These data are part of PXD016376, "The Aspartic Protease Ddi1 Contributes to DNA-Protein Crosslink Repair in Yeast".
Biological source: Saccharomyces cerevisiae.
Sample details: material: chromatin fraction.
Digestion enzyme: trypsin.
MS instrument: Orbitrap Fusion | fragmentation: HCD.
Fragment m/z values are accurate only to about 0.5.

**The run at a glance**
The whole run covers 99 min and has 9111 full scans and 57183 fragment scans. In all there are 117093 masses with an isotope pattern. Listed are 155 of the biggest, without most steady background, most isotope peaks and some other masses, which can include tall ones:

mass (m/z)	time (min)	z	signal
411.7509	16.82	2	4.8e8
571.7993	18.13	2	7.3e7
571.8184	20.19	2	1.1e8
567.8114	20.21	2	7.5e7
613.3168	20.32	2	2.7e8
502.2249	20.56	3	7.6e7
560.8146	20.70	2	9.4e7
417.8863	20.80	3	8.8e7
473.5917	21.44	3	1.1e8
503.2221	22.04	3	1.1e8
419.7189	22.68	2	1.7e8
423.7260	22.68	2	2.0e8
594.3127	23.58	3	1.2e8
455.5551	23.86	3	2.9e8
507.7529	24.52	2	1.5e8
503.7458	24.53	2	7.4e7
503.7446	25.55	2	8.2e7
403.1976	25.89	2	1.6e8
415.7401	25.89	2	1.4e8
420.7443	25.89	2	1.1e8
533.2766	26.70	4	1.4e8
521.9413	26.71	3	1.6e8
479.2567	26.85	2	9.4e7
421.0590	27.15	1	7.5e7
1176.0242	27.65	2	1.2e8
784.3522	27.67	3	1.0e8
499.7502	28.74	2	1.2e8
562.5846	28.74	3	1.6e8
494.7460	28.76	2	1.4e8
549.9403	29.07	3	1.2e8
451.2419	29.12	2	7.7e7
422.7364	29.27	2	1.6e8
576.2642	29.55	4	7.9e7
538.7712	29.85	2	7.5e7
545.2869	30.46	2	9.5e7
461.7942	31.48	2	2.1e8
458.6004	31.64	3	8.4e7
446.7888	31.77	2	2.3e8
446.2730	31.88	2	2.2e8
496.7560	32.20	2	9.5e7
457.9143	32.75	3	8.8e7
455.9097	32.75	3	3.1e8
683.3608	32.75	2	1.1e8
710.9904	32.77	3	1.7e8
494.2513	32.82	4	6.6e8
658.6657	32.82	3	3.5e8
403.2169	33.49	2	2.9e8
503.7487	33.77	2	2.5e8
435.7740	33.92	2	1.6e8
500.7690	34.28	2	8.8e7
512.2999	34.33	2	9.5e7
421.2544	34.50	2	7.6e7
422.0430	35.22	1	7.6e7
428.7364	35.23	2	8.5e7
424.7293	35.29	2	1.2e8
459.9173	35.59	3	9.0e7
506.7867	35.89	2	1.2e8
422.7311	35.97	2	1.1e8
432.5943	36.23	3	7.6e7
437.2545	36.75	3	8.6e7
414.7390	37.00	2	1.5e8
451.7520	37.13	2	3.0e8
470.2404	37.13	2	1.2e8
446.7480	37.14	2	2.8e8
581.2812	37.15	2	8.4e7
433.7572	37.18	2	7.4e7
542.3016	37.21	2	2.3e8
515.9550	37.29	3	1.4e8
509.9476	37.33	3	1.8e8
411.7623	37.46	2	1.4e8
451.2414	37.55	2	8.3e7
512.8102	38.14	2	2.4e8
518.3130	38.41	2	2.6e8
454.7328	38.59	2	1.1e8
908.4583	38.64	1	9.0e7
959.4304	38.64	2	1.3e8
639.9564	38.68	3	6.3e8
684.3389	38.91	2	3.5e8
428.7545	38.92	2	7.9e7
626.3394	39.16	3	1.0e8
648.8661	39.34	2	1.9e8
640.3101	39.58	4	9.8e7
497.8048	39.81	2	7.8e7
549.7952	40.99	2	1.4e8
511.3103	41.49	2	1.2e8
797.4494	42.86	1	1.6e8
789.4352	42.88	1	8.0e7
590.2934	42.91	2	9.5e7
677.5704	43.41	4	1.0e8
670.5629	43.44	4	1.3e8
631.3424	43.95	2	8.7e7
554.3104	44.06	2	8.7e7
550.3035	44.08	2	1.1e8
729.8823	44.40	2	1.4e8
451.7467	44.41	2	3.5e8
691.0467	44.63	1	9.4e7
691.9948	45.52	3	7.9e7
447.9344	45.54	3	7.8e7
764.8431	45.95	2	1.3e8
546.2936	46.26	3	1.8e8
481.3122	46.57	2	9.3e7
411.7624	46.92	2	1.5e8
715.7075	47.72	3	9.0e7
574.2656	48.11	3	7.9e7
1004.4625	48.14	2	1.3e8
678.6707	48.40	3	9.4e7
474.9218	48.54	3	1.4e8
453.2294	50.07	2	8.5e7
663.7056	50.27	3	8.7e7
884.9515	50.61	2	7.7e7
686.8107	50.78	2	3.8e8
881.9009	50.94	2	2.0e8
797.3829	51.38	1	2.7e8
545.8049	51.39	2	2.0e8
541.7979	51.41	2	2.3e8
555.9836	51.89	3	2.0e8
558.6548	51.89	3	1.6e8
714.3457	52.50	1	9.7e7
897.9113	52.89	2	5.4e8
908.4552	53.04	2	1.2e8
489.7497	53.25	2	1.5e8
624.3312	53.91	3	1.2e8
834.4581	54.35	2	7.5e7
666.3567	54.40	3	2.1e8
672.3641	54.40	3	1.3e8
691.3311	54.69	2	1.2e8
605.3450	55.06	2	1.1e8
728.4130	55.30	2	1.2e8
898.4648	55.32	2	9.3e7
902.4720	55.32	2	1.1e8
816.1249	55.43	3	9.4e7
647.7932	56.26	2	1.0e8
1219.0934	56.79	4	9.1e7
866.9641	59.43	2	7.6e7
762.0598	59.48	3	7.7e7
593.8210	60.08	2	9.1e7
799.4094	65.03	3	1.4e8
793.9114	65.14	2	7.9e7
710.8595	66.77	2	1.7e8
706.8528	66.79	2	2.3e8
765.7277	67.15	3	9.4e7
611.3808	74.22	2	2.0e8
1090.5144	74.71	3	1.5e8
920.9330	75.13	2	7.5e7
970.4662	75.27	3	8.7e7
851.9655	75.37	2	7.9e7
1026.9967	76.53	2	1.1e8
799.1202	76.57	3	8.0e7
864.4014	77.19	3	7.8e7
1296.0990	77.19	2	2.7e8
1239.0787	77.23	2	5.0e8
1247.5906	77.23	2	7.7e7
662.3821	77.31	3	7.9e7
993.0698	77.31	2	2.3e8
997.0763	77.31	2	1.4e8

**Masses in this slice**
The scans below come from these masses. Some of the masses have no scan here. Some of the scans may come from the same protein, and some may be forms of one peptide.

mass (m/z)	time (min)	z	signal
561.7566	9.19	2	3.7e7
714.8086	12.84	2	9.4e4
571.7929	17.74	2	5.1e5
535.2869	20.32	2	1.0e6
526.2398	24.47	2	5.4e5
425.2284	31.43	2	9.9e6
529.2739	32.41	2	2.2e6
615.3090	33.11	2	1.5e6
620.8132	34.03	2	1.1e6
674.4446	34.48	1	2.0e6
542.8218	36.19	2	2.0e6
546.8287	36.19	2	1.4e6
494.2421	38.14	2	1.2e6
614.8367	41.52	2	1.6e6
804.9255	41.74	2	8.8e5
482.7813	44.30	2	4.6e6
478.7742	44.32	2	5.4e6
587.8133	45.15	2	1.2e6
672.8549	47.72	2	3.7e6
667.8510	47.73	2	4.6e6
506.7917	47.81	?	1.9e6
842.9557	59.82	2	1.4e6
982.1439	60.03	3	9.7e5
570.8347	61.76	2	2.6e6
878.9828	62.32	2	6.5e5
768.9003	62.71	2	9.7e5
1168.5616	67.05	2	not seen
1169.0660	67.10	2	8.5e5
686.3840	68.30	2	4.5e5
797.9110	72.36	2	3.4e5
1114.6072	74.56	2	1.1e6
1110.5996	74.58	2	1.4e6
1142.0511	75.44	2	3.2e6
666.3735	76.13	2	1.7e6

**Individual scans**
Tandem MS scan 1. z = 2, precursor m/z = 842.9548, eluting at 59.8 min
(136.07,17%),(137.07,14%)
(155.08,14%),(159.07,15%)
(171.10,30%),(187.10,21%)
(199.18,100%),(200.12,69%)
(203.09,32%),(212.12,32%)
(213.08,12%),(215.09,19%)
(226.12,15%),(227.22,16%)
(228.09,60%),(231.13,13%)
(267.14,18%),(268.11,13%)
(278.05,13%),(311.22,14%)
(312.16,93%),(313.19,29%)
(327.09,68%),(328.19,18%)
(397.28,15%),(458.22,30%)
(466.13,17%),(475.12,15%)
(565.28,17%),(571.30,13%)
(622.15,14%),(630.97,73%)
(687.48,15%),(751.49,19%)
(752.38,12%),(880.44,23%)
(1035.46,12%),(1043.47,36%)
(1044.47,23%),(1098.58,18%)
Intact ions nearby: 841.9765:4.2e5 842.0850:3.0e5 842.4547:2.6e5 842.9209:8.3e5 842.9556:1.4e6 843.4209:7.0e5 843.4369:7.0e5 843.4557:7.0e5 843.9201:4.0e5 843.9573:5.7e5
Peak assignments: y1 +K(+8) at 155.08; y4 +ETW at 571.30; y8 at 1035.46; y10++ +PQ at 630.97; y11++ +L at 687.48; b2 +VV at 199.18; b3 +L at 312.16; a2 at 171.10; a4 at 397.28; a7 at 751.49; immonium W at 159.07
Best match: VVLLPQESTFETWK(+8) (90%)
From: Phosphopantetheine adenylyltransferase (CAB4, P53332)

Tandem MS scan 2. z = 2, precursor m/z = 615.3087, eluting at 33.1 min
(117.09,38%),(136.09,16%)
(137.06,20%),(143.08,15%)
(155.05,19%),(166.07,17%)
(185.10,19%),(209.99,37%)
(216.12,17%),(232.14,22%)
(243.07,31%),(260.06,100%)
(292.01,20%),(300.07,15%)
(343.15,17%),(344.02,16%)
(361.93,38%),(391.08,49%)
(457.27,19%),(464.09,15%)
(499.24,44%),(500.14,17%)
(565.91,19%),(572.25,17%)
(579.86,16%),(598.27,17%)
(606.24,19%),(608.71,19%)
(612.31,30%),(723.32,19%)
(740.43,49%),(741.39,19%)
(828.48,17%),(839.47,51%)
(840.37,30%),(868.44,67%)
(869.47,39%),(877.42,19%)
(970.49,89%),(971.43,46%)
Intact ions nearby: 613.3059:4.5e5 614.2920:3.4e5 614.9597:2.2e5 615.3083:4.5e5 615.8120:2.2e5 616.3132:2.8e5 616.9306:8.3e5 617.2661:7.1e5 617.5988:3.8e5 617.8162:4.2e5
Peak assignments: y1 +K(+8) at 155.05; y4 +SQE at 499.24; y5 +I at 612.31; y6 +Q at 740.43; y7 +V at 839.47; y8 +M at 970.49; y9++ +C(cam) at 565.91; b2 +VC(cam) at 260.06; b3 +M at 391.08; y1-H2O at 137.06; y6-NH3 at 723.32; a2 at 232.14; precursor-H2O++ at 606.24; y4 13C at 500.14; y6 13C at 741.39; y7 13C at 840.37; y8 13C at 971.43
Best match: VC(cam)MVQISQEK(+8) (99%)
From: Phosphoribosylformylglycinamidine synthase (ADE6, P38972)

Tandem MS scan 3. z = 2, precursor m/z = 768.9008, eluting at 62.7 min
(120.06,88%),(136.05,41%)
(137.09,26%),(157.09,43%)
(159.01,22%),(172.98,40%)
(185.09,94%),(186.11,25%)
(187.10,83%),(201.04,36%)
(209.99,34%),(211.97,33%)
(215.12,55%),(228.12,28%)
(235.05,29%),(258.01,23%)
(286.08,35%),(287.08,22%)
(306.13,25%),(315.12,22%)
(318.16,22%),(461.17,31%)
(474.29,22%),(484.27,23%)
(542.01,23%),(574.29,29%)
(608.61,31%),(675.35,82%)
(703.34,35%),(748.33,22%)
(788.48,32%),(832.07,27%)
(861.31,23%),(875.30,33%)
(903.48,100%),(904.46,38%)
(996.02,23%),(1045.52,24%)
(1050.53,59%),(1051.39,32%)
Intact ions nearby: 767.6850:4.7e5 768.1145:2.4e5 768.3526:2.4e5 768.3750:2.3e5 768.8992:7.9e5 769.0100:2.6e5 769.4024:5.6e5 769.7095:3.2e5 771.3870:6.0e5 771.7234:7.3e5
Peak assignments: y3 +FER(+10) at 461.17; y4 +L at 574.29; y5 +T at 675.35; y6 +I at 788.48; y7 +D at 903.48; y8 +F at 1050.53; b3 +LAT at 286.08; a2 at 157.09; a3 at 258.01; y1 or b2 at 185.09; immonium F at 120.06; y7 13C at 904.46; y8 13C at 1051.39
Best match: LATSNFDITLFER(+10) (99%)
From: Nucleoporin NUP170 (NUP170, P38181)

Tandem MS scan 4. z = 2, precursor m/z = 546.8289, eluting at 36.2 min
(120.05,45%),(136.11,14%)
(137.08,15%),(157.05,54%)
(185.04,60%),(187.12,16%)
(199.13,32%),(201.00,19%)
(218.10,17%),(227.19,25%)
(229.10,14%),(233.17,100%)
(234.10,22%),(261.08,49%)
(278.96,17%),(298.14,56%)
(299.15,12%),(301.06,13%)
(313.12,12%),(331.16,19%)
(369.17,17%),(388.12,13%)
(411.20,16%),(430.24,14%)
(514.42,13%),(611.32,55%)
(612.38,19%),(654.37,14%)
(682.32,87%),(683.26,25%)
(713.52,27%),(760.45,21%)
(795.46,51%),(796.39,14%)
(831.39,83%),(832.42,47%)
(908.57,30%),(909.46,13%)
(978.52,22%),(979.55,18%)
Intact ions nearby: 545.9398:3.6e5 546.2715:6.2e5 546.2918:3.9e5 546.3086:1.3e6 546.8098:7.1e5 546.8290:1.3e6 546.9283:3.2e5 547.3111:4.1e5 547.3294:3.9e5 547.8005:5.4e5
Peak assignments: y3 +TGK(+8) at 313.12; y7 at 611.32; y8 +A at 682.32; y9 +L at 795.46; y10 +L at 908.57; b2 +AI at 185.04; b3 +L at 298.14; b4 +L at 411.20; y1-H2O at 137.08; a2 at 157.05; y7 13C at 612.38; y8 13C at 683.26; y9 13C at 796.39; y10 13C at 909.46
Best match: AILLAGGPSTGK(+8) (90%)
From: RuvB-like protein 1 (RVB1, Q03940)

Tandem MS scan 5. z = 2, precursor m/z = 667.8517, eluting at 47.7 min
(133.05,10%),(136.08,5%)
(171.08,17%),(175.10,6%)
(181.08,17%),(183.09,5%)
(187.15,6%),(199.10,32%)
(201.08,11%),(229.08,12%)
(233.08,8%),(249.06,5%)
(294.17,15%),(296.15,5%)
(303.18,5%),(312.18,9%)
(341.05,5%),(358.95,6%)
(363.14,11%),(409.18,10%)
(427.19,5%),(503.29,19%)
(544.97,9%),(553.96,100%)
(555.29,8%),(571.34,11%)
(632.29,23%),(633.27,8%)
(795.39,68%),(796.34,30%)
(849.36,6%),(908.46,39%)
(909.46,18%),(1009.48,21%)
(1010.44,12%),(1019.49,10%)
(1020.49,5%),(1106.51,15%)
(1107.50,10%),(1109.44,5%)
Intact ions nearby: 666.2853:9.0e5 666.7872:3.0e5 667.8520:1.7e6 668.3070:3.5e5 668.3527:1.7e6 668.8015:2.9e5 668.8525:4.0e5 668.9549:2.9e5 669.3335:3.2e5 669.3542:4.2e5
Peak assignments: y1 +R at 175.10; y2 +Q at 303.18; y4 +SI at 503.29; y5 +E at 632.29; y6 +Y at 795.39; y7 +I at 908.46; y8 +T at 1009.48; y9 +P at 1106.51; y9++ at 553.96; b2 +LD at 229.08; b4 +PT at 427.19; y9-H2O++ at 544.97; b4-H2O at 409.18; a2 at 201.08; immonium Y at 136.08; y5 13C at 633.27; y6 13C at 796.34; y7 13C at 909.46; y8 13C at 1010.44; y9 13C at 1107.50
Best match: LDPTIYESIQR (99%)
From: RuvB-like protein 1 (RVB1, Q03940)

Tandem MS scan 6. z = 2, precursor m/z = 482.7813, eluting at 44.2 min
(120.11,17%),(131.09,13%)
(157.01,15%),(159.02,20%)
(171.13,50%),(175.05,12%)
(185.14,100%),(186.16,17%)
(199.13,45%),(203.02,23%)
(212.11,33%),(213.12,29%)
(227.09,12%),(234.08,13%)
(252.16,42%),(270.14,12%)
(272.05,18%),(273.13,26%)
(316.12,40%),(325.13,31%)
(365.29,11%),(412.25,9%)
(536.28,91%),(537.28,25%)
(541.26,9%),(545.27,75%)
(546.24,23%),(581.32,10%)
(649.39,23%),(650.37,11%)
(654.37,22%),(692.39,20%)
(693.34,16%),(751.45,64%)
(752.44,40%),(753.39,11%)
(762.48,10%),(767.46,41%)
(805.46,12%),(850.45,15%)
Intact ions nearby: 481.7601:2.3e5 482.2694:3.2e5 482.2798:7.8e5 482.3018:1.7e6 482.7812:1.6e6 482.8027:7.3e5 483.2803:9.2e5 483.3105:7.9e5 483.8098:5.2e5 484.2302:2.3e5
Peak assignments: y2 +GK(+8) at 212.11; y5 +PNI at 536.28; y6 +L at 649.39; y7 +L at 762.48; b2 +SD at 203.02; b3 +L at 316.12; b7 at 753.39; a2 at 175.05; y3 or y6++ at 325.13; y5 13C at 537.28; y6 13C at 650.37
Best match: SDLLPNIGK(+8) (99%)
From: V-type proton ATPase subunit d (VMA6, P32366)

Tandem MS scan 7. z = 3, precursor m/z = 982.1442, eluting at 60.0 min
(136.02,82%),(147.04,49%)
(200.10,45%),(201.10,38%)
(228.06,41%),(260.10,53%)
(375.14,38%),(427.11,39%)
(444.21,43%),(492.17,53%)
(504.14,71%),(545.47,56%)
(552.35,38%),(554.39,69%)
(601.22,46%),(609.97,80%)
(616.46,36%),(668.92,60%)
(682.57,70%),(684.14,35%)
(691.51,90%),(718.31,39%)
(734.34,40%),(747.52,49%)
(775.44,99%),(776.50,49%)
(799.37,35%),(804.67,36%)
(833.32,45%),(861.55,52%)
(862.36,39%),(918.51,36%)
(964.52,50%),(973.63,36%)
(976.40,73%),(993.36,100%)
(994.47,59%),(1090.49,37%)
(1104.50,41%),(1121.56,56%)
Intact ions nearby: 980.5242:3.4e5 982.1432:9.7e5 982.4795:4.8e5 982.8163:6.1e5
Peak assignments: y1 +K at 147.04; y2 +L at 260.10; y3 +D at 375.14; y4 +E at 504.14; y6 +TL at 718.31; y7 +D at 833.32; y8 +C(cam) at 993.36; y9 +Q at 1121.56; b4 at 492.17; b7 +GLL at 775.44; b10 +SNN at 1090.49; b11++ +Q at 609.97; b12++ +Y at 691.51; b14++ +IN at 804.67; b15++ +L at 861.55; immonium Y at 136.02; b7 13C at 776.50; y8 13C at 994.47
Best match: GYRN(deam)GLLSNNQYINLTQC(cam)DTLEDLK picked at isotope +1 (90%)
From: V-type proton ATPase subunit d (VMA6, P32366)

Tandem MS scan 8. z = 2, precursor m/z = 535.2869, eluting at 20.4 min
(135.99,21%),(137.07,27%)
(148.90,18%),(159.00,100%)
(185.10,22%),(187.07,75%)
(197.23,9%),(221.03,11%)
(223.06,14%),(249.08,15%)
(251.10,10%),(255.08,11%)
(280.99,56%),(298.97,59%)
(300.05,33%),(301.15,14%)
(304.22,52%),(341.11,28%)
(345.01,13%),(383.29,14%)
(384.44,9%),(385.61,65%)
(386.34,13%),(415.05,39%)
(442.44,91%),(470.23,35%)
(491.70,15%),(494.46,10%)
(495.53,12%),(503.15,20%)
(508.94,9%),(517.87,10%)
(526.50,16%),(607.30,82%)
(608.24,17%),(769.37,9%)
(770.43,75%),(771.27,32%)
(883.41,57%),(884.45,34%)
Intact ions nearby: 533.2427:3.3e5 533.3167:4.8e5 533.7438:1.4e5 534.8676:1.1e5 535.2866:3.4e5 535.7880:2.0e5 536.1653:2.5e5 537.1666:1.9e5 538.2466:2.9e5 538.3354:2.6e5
Peak assignments: y1 +R(+10) at 185.10; y3 +GV at 341.11; y4 +E at 470.23; y5 +H at 607.30; y5++ at 304.22; y6 +Y at 770.43; y6++ at 385.61; y7 +L at 883.41; y7++ at 442.44; y8++ +V at 491.70; b2 +SV at 187.07; a2 at 159.00; precursor-H2O++ at 526.50; immonium Y at 135.99; y5 13C at 608.24; y6 13C at 771.27; y7 13C at 884.45
Best match: SVLYHEGVR(+10) (99%)
From: Phosphoribosylformylglycinamidine synthase (ADE6, P38972)

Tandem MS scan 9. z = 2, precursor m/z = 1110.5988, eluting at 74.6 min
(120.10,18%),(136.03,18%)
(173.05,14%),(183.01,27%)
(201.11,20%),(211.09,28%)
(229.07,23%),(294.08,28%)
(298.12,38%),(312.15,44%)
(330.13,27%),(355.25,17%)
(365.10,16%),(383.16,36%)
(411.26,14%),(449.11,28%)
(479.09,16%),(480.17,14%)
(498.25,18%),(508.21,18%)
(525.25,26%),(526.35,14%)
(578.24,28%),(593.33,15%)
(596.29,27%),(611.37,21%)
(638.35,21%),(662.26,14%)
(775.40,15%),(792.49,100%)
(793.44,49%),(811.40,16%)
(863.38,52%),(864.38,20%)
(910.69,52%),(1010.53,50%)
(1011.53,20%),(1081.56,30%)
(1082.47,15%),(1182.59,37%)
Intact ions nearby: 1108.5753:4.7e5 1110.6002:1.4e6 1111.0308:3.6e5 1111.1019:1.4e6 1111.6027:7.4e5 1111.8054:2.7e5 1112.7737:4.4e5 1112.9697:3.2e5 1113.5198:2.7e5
Peak assignments: y4 at 449.11; y5 +F at 596.29; y7 +PV at 792.49; y8 +A at 863.38; y9 +F at 1010.53; y10 +A at 1081.56; y11 +T at 1182.59; y17++ at 910.69; b2 +EV at 229.07; b3 +T at 330.13; b5 +AP at 498.25; b6 +L at 611.37; b8 +SL at 811.40; y5-H2O at 578.24; y7-NH3 at 775.40; b2-H2O at 211.09; b3-H2O at 312.15; b4-H2O at 383.16; b6-H2O at 593.33; a2 at 201.11; immonium F at 120.10; y7 13C at 793.44; y8 13C at 864.38; y9 13C at 1011.53; y10 13C at 1082.47
Best match: EVTAPLSLNITAFAPVFNTSK (99%)
From: Phosphoribosylformylglycinamidine synthase (ADE6, P38972)

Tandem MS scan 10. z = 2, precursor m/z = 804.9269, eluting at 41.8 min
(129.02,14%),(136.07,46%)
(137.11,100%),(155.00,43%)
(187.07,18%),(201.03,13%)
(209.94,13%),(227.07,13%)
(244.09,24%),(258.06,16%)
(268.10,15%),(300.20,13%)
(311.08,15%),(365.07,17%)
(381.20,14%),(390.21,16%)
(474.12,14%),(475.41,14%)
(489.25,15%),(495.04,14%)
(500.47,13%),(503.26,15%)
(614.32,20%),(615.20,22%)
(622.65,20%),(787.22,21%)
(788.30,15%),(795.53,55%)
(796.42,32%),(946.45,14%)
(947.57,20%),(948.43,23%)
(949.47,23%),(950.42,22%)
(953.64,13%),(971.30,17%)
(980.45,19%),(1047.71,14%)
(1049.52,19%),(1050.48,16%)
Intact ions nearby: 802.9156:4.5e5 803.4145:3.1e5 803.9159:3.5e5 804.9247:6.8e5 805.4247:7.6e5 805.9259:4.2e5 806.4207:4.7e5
Peak assignments: no ion series assigned
Best match: unidentified

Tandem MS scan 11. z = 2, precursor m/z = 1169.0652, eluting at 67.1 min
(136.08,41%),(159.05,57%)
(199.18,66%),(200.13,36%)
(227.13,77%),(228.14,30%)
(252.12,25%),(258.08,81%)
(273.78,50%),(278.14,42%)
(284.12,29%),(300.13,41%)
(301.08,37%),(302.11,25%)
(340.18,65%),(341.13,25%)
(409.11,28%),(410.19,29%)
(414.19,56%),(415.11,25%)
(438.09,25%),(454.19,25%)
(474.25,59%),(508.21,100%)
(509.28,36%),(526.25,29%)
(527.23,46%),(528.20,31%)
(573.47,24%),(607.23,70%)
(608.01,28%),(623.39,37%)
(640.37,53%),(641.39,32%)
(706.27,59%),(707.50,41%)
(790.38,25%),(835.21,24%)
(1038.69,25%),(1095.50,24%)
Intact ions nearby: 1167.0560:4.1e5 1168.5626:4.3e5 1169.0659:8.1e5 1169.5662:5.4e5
Peak assignments: y2 +MK at 278.14; y4 +DD at 508.21; y5 +V at 607.23; y6 +V at 706.27; b2 +LI at 227.13; b3 +L at 340.18; b4 +W at 526.25; b5 +N at 640.37; b5-NH3 at 623.39; a2 at 199.18; immonium Y at 136.08; immonium W at 159.05; y4 13C at 509.28
Best match: LILWNINNDNEYQVVDDMK picked at isotope +1 (90%)
From: Nucleoporin NUP170 (NUP170, P38181)

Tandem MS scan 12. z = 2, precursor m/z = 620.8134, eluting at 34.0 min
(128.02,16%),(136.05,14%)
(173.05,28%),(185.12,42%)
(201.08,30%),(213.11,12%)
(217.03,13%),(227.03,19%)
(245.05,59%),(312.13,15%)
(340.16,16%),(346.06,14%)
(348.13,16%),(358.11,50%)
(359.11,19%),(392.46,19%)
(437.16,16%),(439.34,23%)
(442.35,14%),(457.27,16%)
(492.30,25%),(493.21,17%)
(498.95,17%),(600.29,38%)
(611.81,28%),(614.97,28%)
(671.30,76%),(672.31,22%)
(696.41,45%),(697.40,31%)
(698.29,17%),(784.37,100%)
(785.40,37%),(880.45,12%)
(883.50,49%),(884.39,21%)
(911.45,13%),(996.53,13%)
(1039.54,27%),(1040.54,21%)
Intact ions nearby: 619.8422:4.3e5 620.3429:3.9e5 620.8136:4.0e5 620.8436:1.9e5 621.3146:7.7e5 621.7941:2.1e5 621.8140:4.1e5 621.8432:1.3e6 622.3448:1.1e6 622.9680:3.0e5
Peak assignments: y1 +R(+10) at 185.12; y3 +HD at 437.16; y4 +Y at 600.29; y5 +A at 671.30; y6 +L at 784.37; y7 +V at 883.50; y7++ at 442.35; y8 +I at 996.53; y8++ at 498.95; b2 +ED at 245.05; b3 +I at 358.11; b4 +V at 457.27; b2-H2O at 227.03; b3-H2O at 340.16; b4-H2O at 439.34; a2 at 217.03; precursor-H2O++ at 611.81; immonium Y at 136.05; y5 13C at 672.31; y6 13C at 785.40; y7 13C at 884.39
Best match: EDIVLAYHDR(+10) (99%)
From: Phosphoribosylformylglycinamidine synthase (ADE6, P38972)

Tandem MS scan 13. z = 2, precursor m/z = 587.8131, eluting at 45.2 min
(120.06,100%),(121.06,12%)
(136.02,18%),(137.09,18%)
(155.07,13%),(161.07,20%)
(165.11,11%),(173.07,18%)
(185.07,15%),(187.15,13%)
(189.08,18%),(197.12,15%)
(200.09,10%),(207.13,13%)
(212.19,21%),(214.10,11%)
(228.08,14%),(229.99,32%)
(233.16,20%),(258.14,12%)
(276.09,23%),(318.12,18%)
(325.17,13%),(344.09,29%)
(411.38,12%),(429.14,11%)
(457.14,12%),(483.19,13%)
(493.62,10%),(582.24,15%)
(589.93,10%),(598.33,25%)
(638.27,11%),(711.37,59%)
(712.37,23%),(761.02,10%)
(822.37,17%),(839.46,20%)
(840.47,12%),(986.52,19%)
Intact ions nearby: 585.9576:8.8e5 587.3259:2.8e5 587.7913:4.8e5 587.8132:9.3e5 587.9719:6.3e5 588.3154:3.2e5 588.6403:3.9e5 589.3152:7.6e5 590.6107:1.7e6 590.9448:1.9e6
Peak assignments: y1 +K(+8) at 155.07; y2 +G at 212.19; y3 +L at 325.17; y5 +SA at 483.19; y6 +D at 598.33; y7 +L at 711.37; y8 +Q at 839.46; y9 +F at 986.52; b2 +TS at 189.08; y1-H2O at 137.09; b3-H2O at 318.12; a2 at 161.07; a8 or y8-NH3 at 822.37; immonium F at 120.06; y7 13C at 712.37; y8 13C at 840.47
Best match: TSFQLDSALGK(+8) (99%)
From: Phosphopantetheine adenylyltransferase (CAB4, P53332)

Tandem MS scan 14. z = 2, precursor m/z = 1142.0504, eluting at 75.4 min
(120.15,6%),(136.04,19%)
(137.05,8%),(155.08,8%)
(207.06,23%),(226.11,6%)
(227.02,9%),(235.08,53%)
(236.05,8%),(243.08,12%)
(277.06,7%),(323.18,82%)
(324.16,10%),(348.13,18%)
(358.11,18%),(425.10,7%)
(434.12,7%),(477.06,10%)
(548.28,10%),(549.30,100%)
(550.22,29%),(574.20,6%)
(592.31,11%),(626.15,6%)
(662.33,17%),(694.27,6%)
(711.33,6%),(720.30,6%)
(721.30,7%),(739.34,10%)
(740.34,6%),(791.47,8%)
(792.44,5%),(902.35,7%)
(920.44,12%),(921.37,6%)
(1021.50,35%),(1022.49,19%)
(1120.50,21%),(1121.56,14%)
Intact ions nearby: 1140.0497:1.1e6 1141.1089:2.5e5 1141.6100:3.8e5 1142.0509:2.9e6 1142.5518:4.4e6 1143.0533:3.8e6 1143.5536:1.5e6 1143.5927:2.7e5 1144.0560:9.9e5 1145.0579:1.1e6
Peak assignments: y1 +K(+8) at 155.08; y2 +A at 226.11; y3 +P at 323.18; y5 +PE at 549.30; y6 +I at 662.33; y7 +E at 791.47; y8 +E at 920.44; y9 +T at 1021.50; y10 +V at 1120.50; b2 +AY at 235.08; b3 +L at 348.13; b4 +E at 477.06; b5 +D at 592.31; b6 +F at 739.34; b7 +Y at 902.35; b5-H2O at 574.20; b6-H2O at 721.30; a2 at 207.06; a6 at 711.33; immonium F at 120.15; immonium Y at 136.04; y5 13C at 550.22; b6 13C at 740.34; y8 13C at 921.37; y9 13C at 1022.49; y10 13C at 1121.56
Best match: AYLEDFYNFVTEEIPEPAK(+8) (99%)
From: V-type proton ATPase subunit d (VMA6, P32366)

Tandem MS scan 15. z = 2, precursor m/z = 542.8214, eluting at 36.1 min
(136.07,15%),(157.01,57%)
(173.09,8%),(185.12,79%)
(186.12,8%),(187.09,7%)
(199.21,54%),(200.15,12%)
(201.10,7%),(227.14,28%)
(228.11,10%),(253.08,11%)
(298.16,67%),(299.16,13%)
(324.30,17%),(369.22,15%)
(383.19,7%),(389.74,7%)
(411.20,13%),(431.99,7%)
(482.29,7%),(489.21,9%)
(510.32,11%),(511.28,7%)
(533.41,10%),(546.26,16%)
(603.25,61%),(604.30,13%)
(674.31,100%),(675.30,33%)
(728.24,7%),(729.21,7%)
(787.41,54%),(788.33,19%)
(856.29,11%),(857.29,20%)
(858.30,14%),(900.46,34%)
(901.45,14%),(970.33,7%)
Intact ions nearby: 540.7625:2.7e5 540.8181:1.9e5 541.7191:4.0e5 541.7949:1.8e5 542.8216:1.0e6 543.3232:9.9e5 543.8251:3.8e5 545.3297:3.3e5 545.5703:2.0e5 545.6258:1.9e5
Compared with scan 4, the neutral mass is about 8.01 Da lighter. Recurring here: scan 4's b2, b3 and b4. Moved by the same mass: scan 4's y7 to 603.25, y8 to 674.31, y9 to 787.41, y10 to 900.46.
Peak assignments: y5 at 489.21; y6 +G at 546.26; y7 +G at 603.25; y8 +A at 674.31; y9 +L at 787.41; y10 +L at 900.46; b2 +AI at 185.12; b3 +L at 298.16; b4 +L at 411.20; b5 +A at 482.29; a2 at 157.01; a4 at 383.19; y7 13C at 604.30; y8 13C at 675.30; y9 13C at 788.33; y10 13C at 901.45
Best match: AILLAGGPSTGK (99%)
From: RuvB-like protein 1 (RVB1, Q03940)

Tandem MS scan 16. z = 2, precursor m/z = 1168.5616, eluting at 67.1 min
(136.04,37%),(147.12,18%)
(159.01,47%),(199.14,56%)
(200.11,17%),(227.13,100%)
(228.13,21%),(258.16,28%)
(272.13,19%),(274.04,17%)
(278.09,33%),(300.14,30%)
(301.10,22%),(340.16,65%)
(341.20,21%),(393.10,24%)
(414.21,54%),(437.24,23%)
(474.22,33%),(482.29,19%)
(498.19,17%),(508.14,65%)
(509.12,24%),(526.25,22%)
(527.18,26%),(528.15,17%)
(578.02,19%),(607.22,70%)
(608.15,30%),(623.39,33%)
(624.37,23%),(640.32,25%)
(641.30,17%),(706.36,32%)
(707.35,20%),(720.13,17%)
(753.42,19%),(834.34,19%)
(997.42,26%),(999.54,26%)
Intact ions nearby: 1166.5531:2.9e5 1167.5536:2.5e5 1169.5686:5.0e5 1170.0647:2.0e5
Peak assignments: y1 +K at 147.12; y2 +M at 278.09; y3 +D at 393.10; y4 +D at 508.14; y5 +V at 607.22; y6 +V at 706.36; y7 +Q at 834.34; y8 +Y at 997.42; b2 +LI at 227.13; b3 +L at 340.16; b4 +W at 526.25; b5 +N at 640.32; b6 +I at 753.42; b5-NH3 at 623.39; a2 at 199.14; a4 at 498.19; immonium Y at 136.04; immonium W at 159.01; y4 13C at 509.12; y5 13C at 608.15
Best match: LILWNINNDNEYQVVDDMK (99%)
From: Nucleoporin NUP170 (NUP170, P38181)

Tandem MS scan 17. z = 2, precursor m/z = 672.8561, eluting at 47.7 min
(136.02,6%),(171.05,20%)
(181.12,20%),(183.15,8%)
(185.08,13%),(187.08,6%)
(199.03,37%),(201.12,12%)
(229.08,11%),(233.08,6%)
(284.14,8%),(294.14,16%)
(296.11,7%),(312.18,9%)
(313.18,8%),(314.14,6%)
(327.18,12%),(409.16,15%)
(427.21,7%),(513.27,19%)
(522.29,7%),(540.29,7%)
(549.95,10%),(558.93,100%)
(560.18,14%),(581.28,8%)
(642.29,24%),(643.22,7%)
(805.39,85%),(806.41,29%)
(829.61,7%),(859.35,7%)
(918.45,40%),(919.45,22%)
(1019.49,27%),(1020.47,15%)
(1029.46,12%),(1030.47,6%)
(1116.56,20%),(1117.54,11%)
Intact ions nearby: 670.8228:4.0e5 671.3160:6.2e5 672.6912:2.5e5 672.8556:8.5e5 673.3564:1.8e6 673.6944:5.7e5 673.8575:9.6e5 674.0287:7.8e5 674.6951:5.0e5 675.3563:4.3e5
Against scan 5, this peptide measures about 10.01 Da heavier. Shared peaks include that scan's b2 and b4. Shifted by that mass: scan 5's y1 to 185.08, y2 to 313.18, y4 to 513.27, y5 to 642.29, y6 to 805.39.
Peak assignments: y1 +R(+10) at 185.08; y2 +Q at 313.18; y4 +SI at 513.27; y5 +E at 642.29; y6 +Y at 805.39; y7 +I at 918.45; y8 +T at 1019.49; y9 +P at 1116.56; y9++ at 558.93; b2 +LD at 229.08; b4 +PT at 427.21; b5 +I at 540.29; b8 +YES at 919.45; y2-NH3 at 296.11; y9-H2O++ at 549.95; b5-H2O at 522.29; a2 at 201.12; b4-H2O or y3-NH3 at 409.16; immonium Y at 136.02; y5 13C at 643.22; y6 13C at 806.41; y8 13C at 1020.47; y9 13C at 1117.54
Best match: LDPTIYESIQR(+10) (99%)
From: RuvB-like protein 1 (RVB1, Q03940)

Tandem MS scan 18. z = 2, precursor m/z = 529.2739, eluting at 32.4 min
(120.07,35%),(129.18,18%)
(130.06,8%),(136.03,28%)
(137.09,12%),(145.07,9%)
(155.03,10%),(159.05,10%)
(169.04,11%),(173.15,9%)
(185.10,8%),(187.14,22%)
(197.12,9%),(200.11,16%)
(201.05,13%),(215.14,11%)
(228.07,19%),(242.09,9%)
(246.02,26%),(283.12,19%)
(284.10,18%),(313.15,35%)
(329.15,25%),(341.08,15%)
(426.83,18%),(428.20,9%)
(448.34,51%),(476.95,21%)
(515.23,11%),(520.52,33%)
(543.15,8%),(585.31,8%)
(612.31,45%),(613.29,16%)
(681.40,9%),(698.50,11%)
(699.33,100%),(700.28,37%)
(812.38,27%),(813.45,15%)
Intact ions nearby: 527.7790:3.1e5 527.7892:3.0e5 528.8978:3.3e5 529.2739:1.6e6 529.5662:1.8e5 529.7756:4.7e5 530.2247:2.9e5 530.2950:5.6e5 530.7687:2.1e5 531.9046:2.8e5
Peak assignments: y1 +K(+8) at 155.03; y2 +S at 242.09; y3 +S at 329.15; y4 +W at 515.23; y5 +P at 612.31; y6 +S at 699.33; y7 +I at 812.38; b2 +SG at 145.07; b3 +T at 246.02; b6 +ISP at 543.15; y8-H2O++ at 448.34; b3-H2O at 228.07; b4-H2O at 341.08; b5-H2O at 428.20; precursor-H2O++ at 520.52; immonium W at 159.05; y5 13C at 613.29; y6 13C at 700.28; y7 13C at 813.45
Best match: SGTISPWSSK(+8) (99%)
From: Phosphoribosylformylglycinamidine synthase (ADE6, P38972)

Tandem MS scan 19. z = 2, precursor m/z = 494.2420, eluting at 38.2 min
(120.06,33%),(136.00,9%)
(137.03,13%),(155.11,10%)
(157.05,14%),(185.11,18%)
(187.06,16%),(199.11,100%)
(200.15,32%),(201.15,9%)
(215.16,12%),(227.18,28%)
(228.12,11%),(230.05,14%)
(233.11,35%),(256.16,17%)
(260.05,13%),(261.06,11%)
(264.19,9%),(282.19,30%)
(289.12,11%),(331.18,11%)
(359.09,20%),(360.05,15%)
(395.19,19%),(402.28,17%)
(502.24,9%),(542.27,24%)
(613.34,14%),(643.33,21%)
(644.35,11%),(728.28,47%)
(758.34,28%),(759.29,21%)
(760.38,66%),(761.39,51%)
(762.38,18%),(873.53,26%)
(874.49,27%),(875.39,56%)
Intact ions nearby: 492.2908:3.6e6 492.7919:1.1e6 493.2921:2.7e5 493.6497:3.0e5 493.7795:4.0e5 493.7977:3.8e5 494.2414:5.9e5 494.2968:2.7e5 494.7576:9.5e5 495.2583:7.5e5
Peak assignments: y1 +R(+10) at 185.11; y2 +P at 282.19; y3 +L at 395.19; y4 +F at 542.27; y5 +T at 643.33; y6 +D at 758.34; y7 +D at 873.53; b2 +ND at 230.05; y2-H2O at 264.19; immonium F at 120.06; y5 13C at 644.35
Best match: NDDTFLPR(+10) (99%)
From: Protein kinase MCK1 (MCK1, P21965)

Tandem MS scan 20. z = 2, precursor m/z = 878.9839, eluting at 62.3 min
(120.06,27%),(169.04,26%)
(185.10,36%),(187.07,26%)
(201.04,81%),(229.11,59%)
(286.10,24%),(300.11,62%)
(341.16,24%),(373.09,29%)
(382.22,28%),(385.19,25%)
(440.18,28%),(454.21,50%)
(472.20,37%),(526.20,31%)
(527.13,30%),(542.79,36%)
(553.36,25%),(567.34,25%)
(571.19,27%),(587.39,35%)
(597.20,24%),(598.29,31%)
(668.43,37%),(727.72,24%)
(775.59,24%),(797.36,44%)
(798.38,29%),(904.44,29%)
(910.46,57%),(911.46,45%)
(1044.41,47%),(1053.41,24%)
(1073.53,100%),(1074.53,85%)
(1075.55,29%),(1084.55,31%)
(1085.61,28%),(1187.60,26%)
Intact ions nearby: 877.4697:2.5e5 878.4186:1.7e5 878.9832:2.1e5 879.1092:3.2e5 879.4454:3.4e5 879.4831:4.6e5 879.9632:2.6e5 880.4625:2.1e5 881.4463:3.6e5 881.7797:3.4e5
Peak assignments: y4 at 382.22; y6 +NT at 597.20; y7 +A at 668.43; y8 +E at 797.36; y9 +I at 910.46; y10 +Y at 1073.53; b2 +VS at 187.07; b3 +I at 300.11; b5 +GD at 472.20; b6 +V at 571.19; b2-H2O at 169.04; b5-H2O at 454.21; b6-H2O at 553.36; y8 13C at 798.38; y10 13C at 1074.53
Best match: VSIGDVIYIEANTGAVK(+8) (99%)
From: RuvB-like protein 1 (RVB1, Q03940)

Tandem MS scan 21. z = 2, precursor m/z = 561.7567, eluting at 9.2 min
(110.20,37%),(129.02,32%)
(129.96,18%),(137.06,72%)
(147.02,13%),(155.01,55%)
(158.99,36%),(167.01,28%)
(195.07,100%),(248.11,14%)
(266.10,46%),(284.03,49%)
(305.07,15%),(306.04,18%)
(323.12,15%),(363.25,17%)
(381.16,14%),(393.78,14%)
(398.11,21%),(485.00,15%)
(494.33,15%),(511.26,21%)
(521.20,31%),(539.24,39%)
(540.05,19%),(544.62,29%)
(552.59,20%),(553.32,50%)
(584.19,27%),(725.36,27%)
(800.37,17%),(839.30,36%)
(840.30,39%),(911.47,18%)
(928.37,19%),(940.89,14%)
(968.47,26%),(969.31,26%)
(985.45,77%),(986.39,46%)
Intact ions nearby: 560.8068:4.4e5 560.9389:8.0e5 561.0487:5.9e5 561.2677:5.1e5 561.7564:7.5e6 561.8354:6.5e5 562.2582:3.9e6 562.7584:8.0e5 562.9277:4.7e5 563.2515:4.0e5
Peak assignments: y1 +K(+8) at 155.01; y2 +E at 284.03; y3 +N at 398.11; y4 +W at 584.19; y6 +SE at 800.37; y7 +Q at 928.37; y8 +G at 985.45; b2 +HG at 195.07; b3 +Q at 323.12; b5 +SE at 539.24; b6 +W at 725.36; b6++ at 363.25; b7 +N at 839.30; y1-H2O at 137.06; y3-NH3 at 381.16; b3-H2O at 305.07; b3-NH3 at 306.04; b5-H2O at 521.20; a2 at 167.01; b8 or y8-NH3 at 968.47; precursor-H2O++ at 552.59; immonium W at 158.99; b5 13C at 540.05; y8 13C at 986.39
Best match: HGQSEWNEK(+8) (99%)
From: Phosphoglycerate mutase 1 (GPM1, P00950)

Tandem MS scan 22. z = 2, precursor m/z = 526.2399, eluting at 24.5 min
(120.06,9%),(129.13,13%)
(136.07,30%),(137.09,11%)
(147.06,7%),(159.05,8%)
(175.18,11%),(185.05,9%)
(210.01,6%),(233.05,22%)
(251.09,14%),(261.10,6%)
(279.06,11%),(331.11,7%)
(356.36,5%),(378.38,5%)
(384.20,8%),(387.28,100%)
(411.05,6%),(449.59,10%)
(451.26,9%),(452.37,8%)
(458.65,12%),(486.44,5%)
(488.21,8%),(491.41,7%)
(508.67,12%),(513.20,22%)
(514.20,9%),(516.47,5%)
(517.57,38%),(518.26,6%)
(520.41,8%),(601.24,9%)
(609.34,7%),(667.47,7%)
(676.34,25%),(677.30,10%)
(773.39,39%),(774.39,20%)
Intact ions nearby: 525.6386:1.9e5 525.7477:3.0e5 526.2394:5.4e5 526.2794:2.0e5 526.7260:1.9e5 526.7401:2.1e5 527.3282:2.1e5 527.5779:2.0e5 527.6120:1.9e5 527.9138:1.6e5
Peak assignments: y1 +R(+10) at 185.05; y3 +QA at 384.20; y4 +E at 513.20; y5 +Y at 676.34; y6 +P at 773.39; y6++ at 387.28; b2 +YD at 279.06; b2-H2O at 261.10; a2 at 251.09; precursor-H2O++ at 517.57; y4 13C at 514.20; y5 13C at 677.30; y6 13C at 774.39
Best match: YDPYEQAR(+10) (99%)
From: Elongator complex protein 3 (ELP3, Q02908)

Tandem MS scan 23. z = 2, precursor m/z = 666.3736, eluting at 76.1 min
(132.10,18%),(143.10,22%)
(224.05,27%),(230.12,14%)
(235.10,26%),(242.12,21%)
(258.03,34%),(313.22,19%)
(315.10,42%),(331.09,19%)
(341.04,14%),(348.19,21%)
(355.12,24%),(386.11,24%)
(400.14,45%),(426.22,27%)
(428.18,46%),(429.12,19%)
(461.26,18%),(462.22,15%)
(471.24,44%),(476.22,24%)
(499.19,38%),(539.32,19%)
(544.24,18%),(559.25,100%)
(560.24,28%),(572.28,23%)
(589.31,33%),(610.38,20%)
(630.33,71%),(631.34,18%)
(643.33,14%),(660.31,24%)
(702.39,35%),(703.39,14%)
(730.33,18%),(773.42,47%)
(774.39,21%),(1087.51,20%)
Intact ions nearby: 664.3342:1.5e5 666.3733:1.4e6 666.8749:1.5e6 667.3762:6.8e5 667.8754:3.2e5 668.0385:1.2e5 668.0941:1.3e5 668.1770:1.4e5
Peak assignments: y1 +L at 132.10; y4 +C(cam)GI at 462.22; y5 +P at 559.25; y6 +A at 630.33; b2 +YA at 235.10; b3 +L at 348.19; b4 +Q at 476.22; b5 +L at 589.31; b6 +L at 702.39; b7 +A at 773.42; b10 +PC(cam)G at 1087.51; b3-NH3 at 331.09; b5-NH3 at 572.28; y5 13C at 560.24; y6 13C at 631.34; b6 13C at 703.39; b7 13C at 774.39
Best match: YALQLLAPC(cam)GIL (99%)
From: RuvB-like protein 1 (RVB1, Q03940)

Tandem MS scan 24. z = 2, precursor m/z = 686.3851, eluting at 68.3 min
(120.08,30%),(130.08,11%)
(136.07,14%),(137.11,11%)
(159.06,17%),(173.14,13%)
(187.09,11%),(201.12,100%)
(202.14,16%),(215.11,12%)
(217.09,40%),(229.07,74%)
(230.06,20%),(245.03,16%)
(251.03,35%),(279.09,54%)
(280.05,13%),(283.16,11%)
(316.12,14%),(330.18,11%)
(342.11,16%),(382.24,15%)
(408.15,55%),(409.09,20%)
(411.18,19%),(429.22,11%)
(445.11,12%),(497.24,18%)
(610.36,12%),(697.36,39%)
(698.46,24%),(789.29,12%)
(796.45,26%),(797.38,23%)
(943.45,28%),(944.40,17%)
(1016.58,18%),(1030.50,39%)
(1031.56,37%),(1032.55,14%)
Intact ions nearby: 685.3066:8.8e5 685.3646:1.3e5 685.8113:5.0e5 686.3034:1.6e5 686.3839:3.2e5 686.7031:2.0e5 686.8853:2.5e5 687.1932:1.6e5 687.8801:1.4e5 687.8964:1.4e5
Peak assignments: y2 +QK(+8) at 283.16; y3 +V at 382.24; y4 +D at 497.24; y5 +L at 610.36; y6 +S at 697.36; y7 +V at 796.45; y8 +F at 943.45; y9 +S at 1030.50; b2 +DI at 229.07; b3 +I at 342.11; b4 +S at 429.22; b4-H2O at 411.18; a2 at 201.12; immonium F at 120.08; y8 13C at 944.40
Best match: DIISFVSLDVQK(+8) (99%)
From: Nucleoporin NUP170 (NUP170, P38181)

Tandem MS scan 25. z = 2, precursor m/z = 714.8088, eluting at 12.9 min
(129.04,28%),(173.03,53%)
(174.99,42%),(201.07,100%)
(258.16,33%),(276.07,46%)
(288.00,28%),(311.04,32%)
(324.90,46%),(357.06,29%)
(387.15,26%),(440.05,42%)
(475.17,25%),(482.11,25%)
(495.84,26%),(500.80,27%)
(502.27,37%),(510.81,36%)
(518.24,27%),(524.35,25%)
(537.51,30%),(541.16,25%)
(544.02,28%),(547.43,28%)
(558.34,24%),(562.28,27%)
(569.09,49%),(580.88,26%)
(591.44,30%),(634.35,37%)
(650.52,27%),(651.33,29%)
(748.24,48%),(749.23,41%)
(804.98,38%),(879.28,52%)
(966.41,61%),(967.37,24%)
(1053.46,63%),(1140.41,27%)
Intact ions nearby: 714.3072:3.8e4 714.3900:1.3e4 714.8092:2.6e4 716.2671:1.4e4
Peak assignments: no ion series assigned
Best match: unidentified

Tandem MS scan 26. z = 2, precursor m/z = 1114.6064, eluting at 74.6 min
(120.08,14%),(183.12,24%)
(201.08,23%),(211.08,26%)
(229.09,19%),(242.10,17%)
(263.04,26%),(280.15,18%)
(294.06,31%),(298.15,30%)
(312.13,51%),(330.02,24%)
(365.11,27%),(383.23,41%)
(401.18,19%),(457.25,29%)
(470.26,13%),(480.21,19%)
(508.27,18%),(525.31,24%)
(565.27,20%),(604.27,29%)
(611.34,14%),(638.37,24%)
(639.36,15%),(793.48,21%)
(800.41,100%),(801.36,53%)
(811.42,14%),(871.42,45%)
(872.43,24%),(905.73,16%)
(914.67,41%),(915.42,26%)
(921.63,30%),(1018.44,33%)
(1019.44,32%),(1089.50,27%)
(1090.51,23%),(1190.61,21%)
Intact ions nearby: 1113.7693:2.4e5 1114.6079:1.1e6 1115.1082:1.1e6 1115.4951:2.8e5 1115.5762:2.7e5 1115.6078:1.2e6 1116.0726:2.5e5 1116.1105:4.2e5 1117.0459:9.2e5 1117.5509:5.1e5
Against scan 9, the neutral mass is about 8.02 Da heavier. Shared peaks include that scan's b2, b3, b6 and b8. Shifted by that mass: that scan's y4 to 457.25, y5 to 604.27, y7 to 800.41, y8 to 871.42, y9 to 1018.44.
Peak assignments: y2 +SK(+8) at 242.10; y4 +NT at 457.25; y5 +F at 604.27; y7 +PV at 800.41; y8 +A at 871.42; y9 +F at 1018.44; y10 +A at 1089.50; y11 +T at 1190.61; y17++ at 914.67; b2 +EV at 229.09; b3 +T at 330.02; b4 +A at 401.18; b6 +PL at 611.34; b8 +SL at 811.42; b2-H2O at 211.08; b3-H2O at 312.13; b4-H2O at 383.23; b5-H2O at 480.21; b8-H2O at 793.48; a2 at 201.08; a5 at 470.26; immonium F at 120.08; y7 13C at 801.36; y8 13C at 872.43; y10 13C at 1090.51
Best match: EVTAPLSLNITAFAPVFNTSK(+8) (99%)
From: Phosphoribosylformylglycinamidine synthase (ADE6, P38972)

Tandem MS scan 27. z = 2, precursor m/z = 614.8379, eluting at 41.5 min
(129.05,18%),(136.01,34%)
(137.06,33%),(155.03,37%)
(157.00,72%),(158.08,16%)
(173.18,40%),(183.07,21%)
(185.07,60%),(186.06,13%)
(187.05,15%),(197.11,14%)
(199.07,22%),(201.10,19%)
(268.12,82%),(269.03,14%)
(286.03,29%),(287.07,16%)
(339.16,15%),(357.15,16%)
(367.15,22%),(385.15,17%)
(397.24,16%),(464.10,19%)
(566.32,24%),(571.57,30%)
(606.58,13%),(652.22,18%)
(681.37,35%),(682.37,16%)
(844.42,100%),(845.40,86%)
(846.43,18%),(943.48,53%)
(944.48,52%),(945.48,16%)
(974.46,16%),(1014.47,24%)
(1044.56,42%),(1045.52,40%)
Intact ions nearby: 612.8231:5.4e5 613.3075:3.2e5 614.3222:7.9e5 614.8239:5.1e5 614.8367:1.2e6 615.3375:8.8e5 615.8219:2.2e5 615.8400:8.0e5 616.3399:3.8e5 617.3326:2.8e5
Peak assignments: y1 +K(+8) at 155.03; y2 +L at 268.12; y5 +NAI at 566.32; y6 +D at 681.37; y7 +Y at 844.42; y8 +V at 943.48; y9 +T at 1044.56; y10++ +P at 571.57; b2 +SP at 185.07; b3 +T at 286.03; b4 +V at 385.15; b4-H2O at 367.15; a2 at 157.00; a4 at 357.15; immonium Y at 136.01; y6 13C at 682.37
Best match: SPTVYDNAILK(+8) (99%)
From: Phosphoribosylformylglycinamidine synthase (ADE6, P38972)

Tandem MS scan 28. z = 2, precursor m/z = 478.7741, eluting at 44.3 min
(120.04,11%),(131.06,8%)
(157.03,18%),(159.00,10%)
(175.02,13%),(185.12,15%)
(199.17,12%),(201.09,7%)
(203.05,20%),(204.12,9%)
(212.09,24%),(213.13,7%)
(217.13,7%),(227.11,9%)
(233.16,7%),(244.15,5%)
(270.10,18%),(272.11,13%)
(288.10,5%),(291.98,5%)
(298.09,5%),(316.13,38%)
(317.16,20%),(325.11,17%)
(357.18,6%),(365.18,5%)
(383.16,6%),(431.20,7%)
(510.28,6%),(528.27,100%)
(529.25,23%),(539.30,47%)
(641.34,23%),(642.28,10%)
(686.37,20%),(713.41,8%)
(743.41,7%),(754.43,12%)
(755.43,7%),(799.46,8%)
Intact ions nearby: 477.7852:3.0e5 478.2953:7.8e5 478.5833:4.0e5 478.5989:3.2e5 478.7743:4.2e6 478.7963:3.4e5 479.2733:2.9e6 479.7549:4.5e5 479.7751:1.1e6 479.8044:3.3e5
Against scan 6, the neutral mass is about 8.01 Da lighter. The peaks in common include that scan's b2 and b3. Moved by the same mass: scan 6's y2 to 204.12, y5 to 528.27, y6 to 641.34, y7 to 754.43.
Peak assignments: y2 +GK at 204.12; y3 +I at 317.16; y4 +N at 431.20; y5 +P at 528.27; y6 +L at 641.34; y7 +L at 754.43; b2 +SD at 203.05; b3 +L at 316.13; y5-H2O at 510.28; b2-H2O at 185.12; b3-H2O at 298.09; a2 at 175.02; a3 at 288.10; y5 13C at 529.25; y6 13C at 642.28; y7 13C at 755.43
Best match: SDLLPNIGK (99%)
From: V-type proton ATPase subunit d (VMA6, P32366)

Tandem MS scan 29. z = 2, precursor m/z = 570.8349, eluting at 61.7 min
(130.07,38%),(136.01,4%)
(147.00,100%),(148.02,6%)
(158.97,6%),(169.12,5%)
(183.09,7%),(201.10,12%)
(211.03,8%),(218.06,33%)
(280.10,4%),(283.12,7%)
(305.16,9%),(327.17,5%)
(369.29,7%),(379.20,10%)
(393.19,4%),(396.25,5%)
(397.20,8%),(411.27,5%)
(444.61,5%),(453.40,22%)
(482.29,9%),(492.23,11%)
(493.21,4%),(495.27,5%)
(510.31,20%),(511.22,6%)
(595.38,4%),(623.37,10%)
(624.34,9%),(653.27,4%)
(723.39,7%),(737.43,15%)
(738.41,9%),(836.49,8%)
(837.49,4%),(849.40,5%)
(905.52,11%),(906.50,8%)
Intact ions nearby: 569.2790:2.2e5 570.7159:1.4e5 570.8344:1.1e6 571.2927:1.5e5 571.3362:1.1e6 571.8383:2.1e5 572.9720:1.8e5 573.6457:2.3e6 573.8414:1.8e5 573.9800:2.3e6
Peak assignments: y1 +Q at 147.00; y2 +A at 218.06; y3 +S at 305.16; b2 +LP at 211.03; b4 +LS at 411.27; b5 +V at 510.31; b6 +I at 623.37; b7 +N at 737.43; b8 +V at 836.49; y1-NH3 at 130.07; y2-NH3 at 201.10; b4-H2O at 393.19; b5-H2O at 492.23; b9-H2O at 905.52; a2 at 183.09; a5 at 482.29; a6 at 595.38; b5-H2O 13C at 493.21; b5 13C at 511.22; b7 13C at 738.41; b8 13C at 837.49
Best match: LPLSVINVSAQ (99%)
From: Small ribosomal subunit protein eS17B (RPS17B, P14127) (or a close relative)

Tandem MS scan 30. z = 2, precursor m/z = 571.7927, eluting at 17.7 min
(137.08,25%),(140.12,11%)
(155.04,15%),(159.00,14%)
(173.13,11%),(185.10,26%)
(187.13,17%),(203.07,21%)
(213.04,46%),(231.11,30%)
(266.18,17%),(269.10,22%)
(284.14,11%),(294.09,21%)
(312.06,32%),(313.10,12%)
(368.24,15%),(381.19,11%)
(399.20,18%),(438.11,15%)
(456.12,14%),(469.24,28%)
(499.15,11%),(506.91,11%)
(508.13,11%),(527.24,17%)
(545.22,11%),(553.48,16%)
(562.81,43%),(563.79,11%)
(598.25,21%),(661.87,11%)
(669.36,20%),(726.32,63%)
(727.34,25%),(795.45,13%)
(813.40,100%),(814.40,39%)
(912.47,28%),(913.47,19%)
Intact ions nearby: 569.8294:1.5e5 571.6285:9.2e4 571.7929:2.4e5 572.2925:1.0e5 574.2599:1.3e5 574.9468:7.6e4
Peak assignments: y1 +K(+8) at 155.04; y2 +N at 269.10; y3 +V at 368.24; y4 +T at 469.24; y5 +E at 598.25; y6 +A at 669.36; y7 +G at 726.32; y8 +S at 813.40; y9 +V at 912.47; b2 +ET at 231.11; b6 at 545.22; y1-H2O at 137.08; b2-H2O at 213.04; b3-H2O at 312.06; b4-H2O at 399.20; b5-H2O at 456.12; b6-H2O at 527.24; a2 at 203.07; precursor-H2O++ at 562.81; y7 13C at 727.34; y8 13C at 814.40; y9 13C at 913.47
Best match: ETVSGAETVNK(+8) (99%)
From: Phosphopantetheine adenylyltransferase (CAB4, P53332)

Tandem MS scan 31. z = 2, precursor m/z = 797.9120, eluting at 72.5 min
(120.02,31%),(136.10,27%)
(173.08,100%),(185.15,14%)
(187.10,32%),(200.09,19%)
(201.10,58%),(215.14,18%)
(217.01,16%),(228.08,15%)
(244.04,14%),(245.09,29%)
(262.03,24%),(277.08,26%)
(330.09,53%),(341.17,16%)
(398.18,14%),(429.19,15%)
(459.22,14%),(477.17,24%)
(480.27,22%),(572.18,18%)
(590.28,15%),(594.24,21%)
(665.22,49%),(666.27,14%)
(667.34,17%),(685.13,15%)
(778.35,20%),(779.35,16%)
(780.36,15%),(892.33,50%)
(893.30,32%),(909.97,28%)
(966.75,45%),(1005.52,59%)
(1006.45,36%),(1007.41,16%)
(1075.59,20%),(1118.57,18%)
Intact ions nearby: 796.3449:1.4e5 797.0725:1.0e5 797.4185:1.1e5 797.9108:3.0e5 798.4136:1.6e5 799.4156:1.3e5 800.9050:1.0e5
Peak assignments: y2 +DK at 262.03; y4 +SM at 480.27; y5 +N at 594.24; y6 +A at 665.22; y7 +I at 778.35; y8 +N at 892.33; y9 +L at 1005.52; y10 +L at 1118.57; b2 +SI at 201.10; b3 +E at 330.09; b4 +F at 477.17; b5 +L at 590.28; y2-H2O at 244.04; y2-NH3 at 245.09; b4-H2O at 459.22; b5-H2O at 572.18; a2 at 173.08; immonium F at 120.02; y6 13C at 666.27; y8 13C at 893.30; y9 13C at 1006.45
Best match: SIEFLLNIANSMDK (99%)
From: Nucleoporin NUP170 (NUP170, P38181)

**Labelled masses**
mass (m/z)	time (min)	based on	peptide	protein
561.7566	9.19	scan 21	HGQSEWNEK(+8)	GPM1
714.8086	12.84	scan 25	no label	-
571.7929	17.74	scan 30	ETVSGAETVNK(+8)	CAB4
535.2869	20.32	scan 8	SVLYHEGVR(+10)	ADE6
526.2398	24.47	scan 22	YDPYEQAR(+10)	ELP3
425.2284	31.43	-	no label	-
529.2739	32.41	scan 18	SGTISPWSSK(+8)	ADE6
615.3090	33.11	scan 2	VC(cam)MVQISQEK(+8)	ADE6
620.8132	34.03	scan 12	EDIVLAYHDR(+10)	ADE6
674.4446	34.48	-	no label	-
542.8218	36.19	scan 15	AILLAGGPSTGK	RVB1
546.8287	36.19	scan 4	AILLAGGPSTGK(+8)	RVB1
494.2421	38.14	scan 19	NDDTFLPR(+10)	MCK1
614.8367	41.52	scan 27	SPTVYDNAILK(+8)	ADE6
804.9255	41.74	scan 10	no label	-
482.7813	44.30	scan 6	SDLLPNIGK(+8)	VMA6
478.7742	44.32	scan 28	SDLLPNIGK	VMA6
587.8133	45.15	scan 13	TSFQLDSALGK(+8)	CAB4
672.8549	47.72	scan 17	LDPTIYESIQR(+10)	RVB1
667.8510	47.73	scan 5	LDPTIYESIQR	RVB1
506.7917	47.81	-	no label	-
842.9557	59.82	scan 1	VVLLPQESTFETWK(+8)	CAB4
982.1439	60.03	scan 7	GYRN(deam)GLLSNNQYINLTQC(cam)DTLEDLK picked at isotope +1	VMA6
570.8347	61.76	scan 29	LPLSVINVSAQ	RPS17B (or a close relative)
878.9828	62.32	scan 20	VSIGDVIYIEANTGAVK(+8)	RVB1
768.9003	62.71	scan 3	LATSNFDITLFER(+10)	NUP170
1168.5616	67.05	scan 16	LILWNINNDNEYQVVDDMK	NUP170
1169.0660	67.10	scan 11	LILWNINNDNEYQVVDDMK picked at isotope +1	NUP170
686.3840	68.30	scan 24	DIISFVSLDVQK(+8)	NUP170
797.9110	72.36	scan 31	SIEFLLNIANSMDK	NUP170
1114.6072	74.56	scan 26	EVTAPLSLNITAFAPVFNTSK(+8)	ADE6
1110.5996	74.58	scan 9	EVTAPLSLNITAFAPVFNTSK	ADE6
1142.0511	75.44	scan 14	AYLEDFYNFVTEEIPEPAK(+8)	VMA6
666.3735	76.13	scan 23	YALQLLAPC(cam)GIL	RVB1

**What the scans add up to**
- Scans 1, 13 and 30: 3 peptides of Phosphopantetheine adenylyltransferase (CAB4, P53332). These scans cover residues 49-59, 96-109 and 241-251 of its 305 residues.
- Scans 2, 8, 9, 12, 18, 26 and 27: 6 peptides of Phosphoribosylformylglycinamidine synthase (ADE6, P38972). These scans cover residues 107-116, 833-853, 898-908, 922-931, 1160-1168 and 1221-1230 of its 1358 residues.
- Scans 3, 11, 16, 24 and 31: 4 peptides of Nucleoporin NUP170 (NUP170, P38181). These scans cover residues 190-208, 931-942, 1063-1076 and 1220-1232 of its 1502 residues.
- Scans 4, 5, 15, 17, 20 and 23: 4 peptides of RuvB-like protein 1 (RVB1, Q03940). These scans cover residues 74-85, 181-191, 194-210 and 414-425 of its 463 residues.
- Scans 6, 7, 14 and 28: 3 peptides of V-type proton ATPase subunit d (VMA6, P32366). These scans cover residues 19-43, 187-205 and 239-247 of its 345 residues.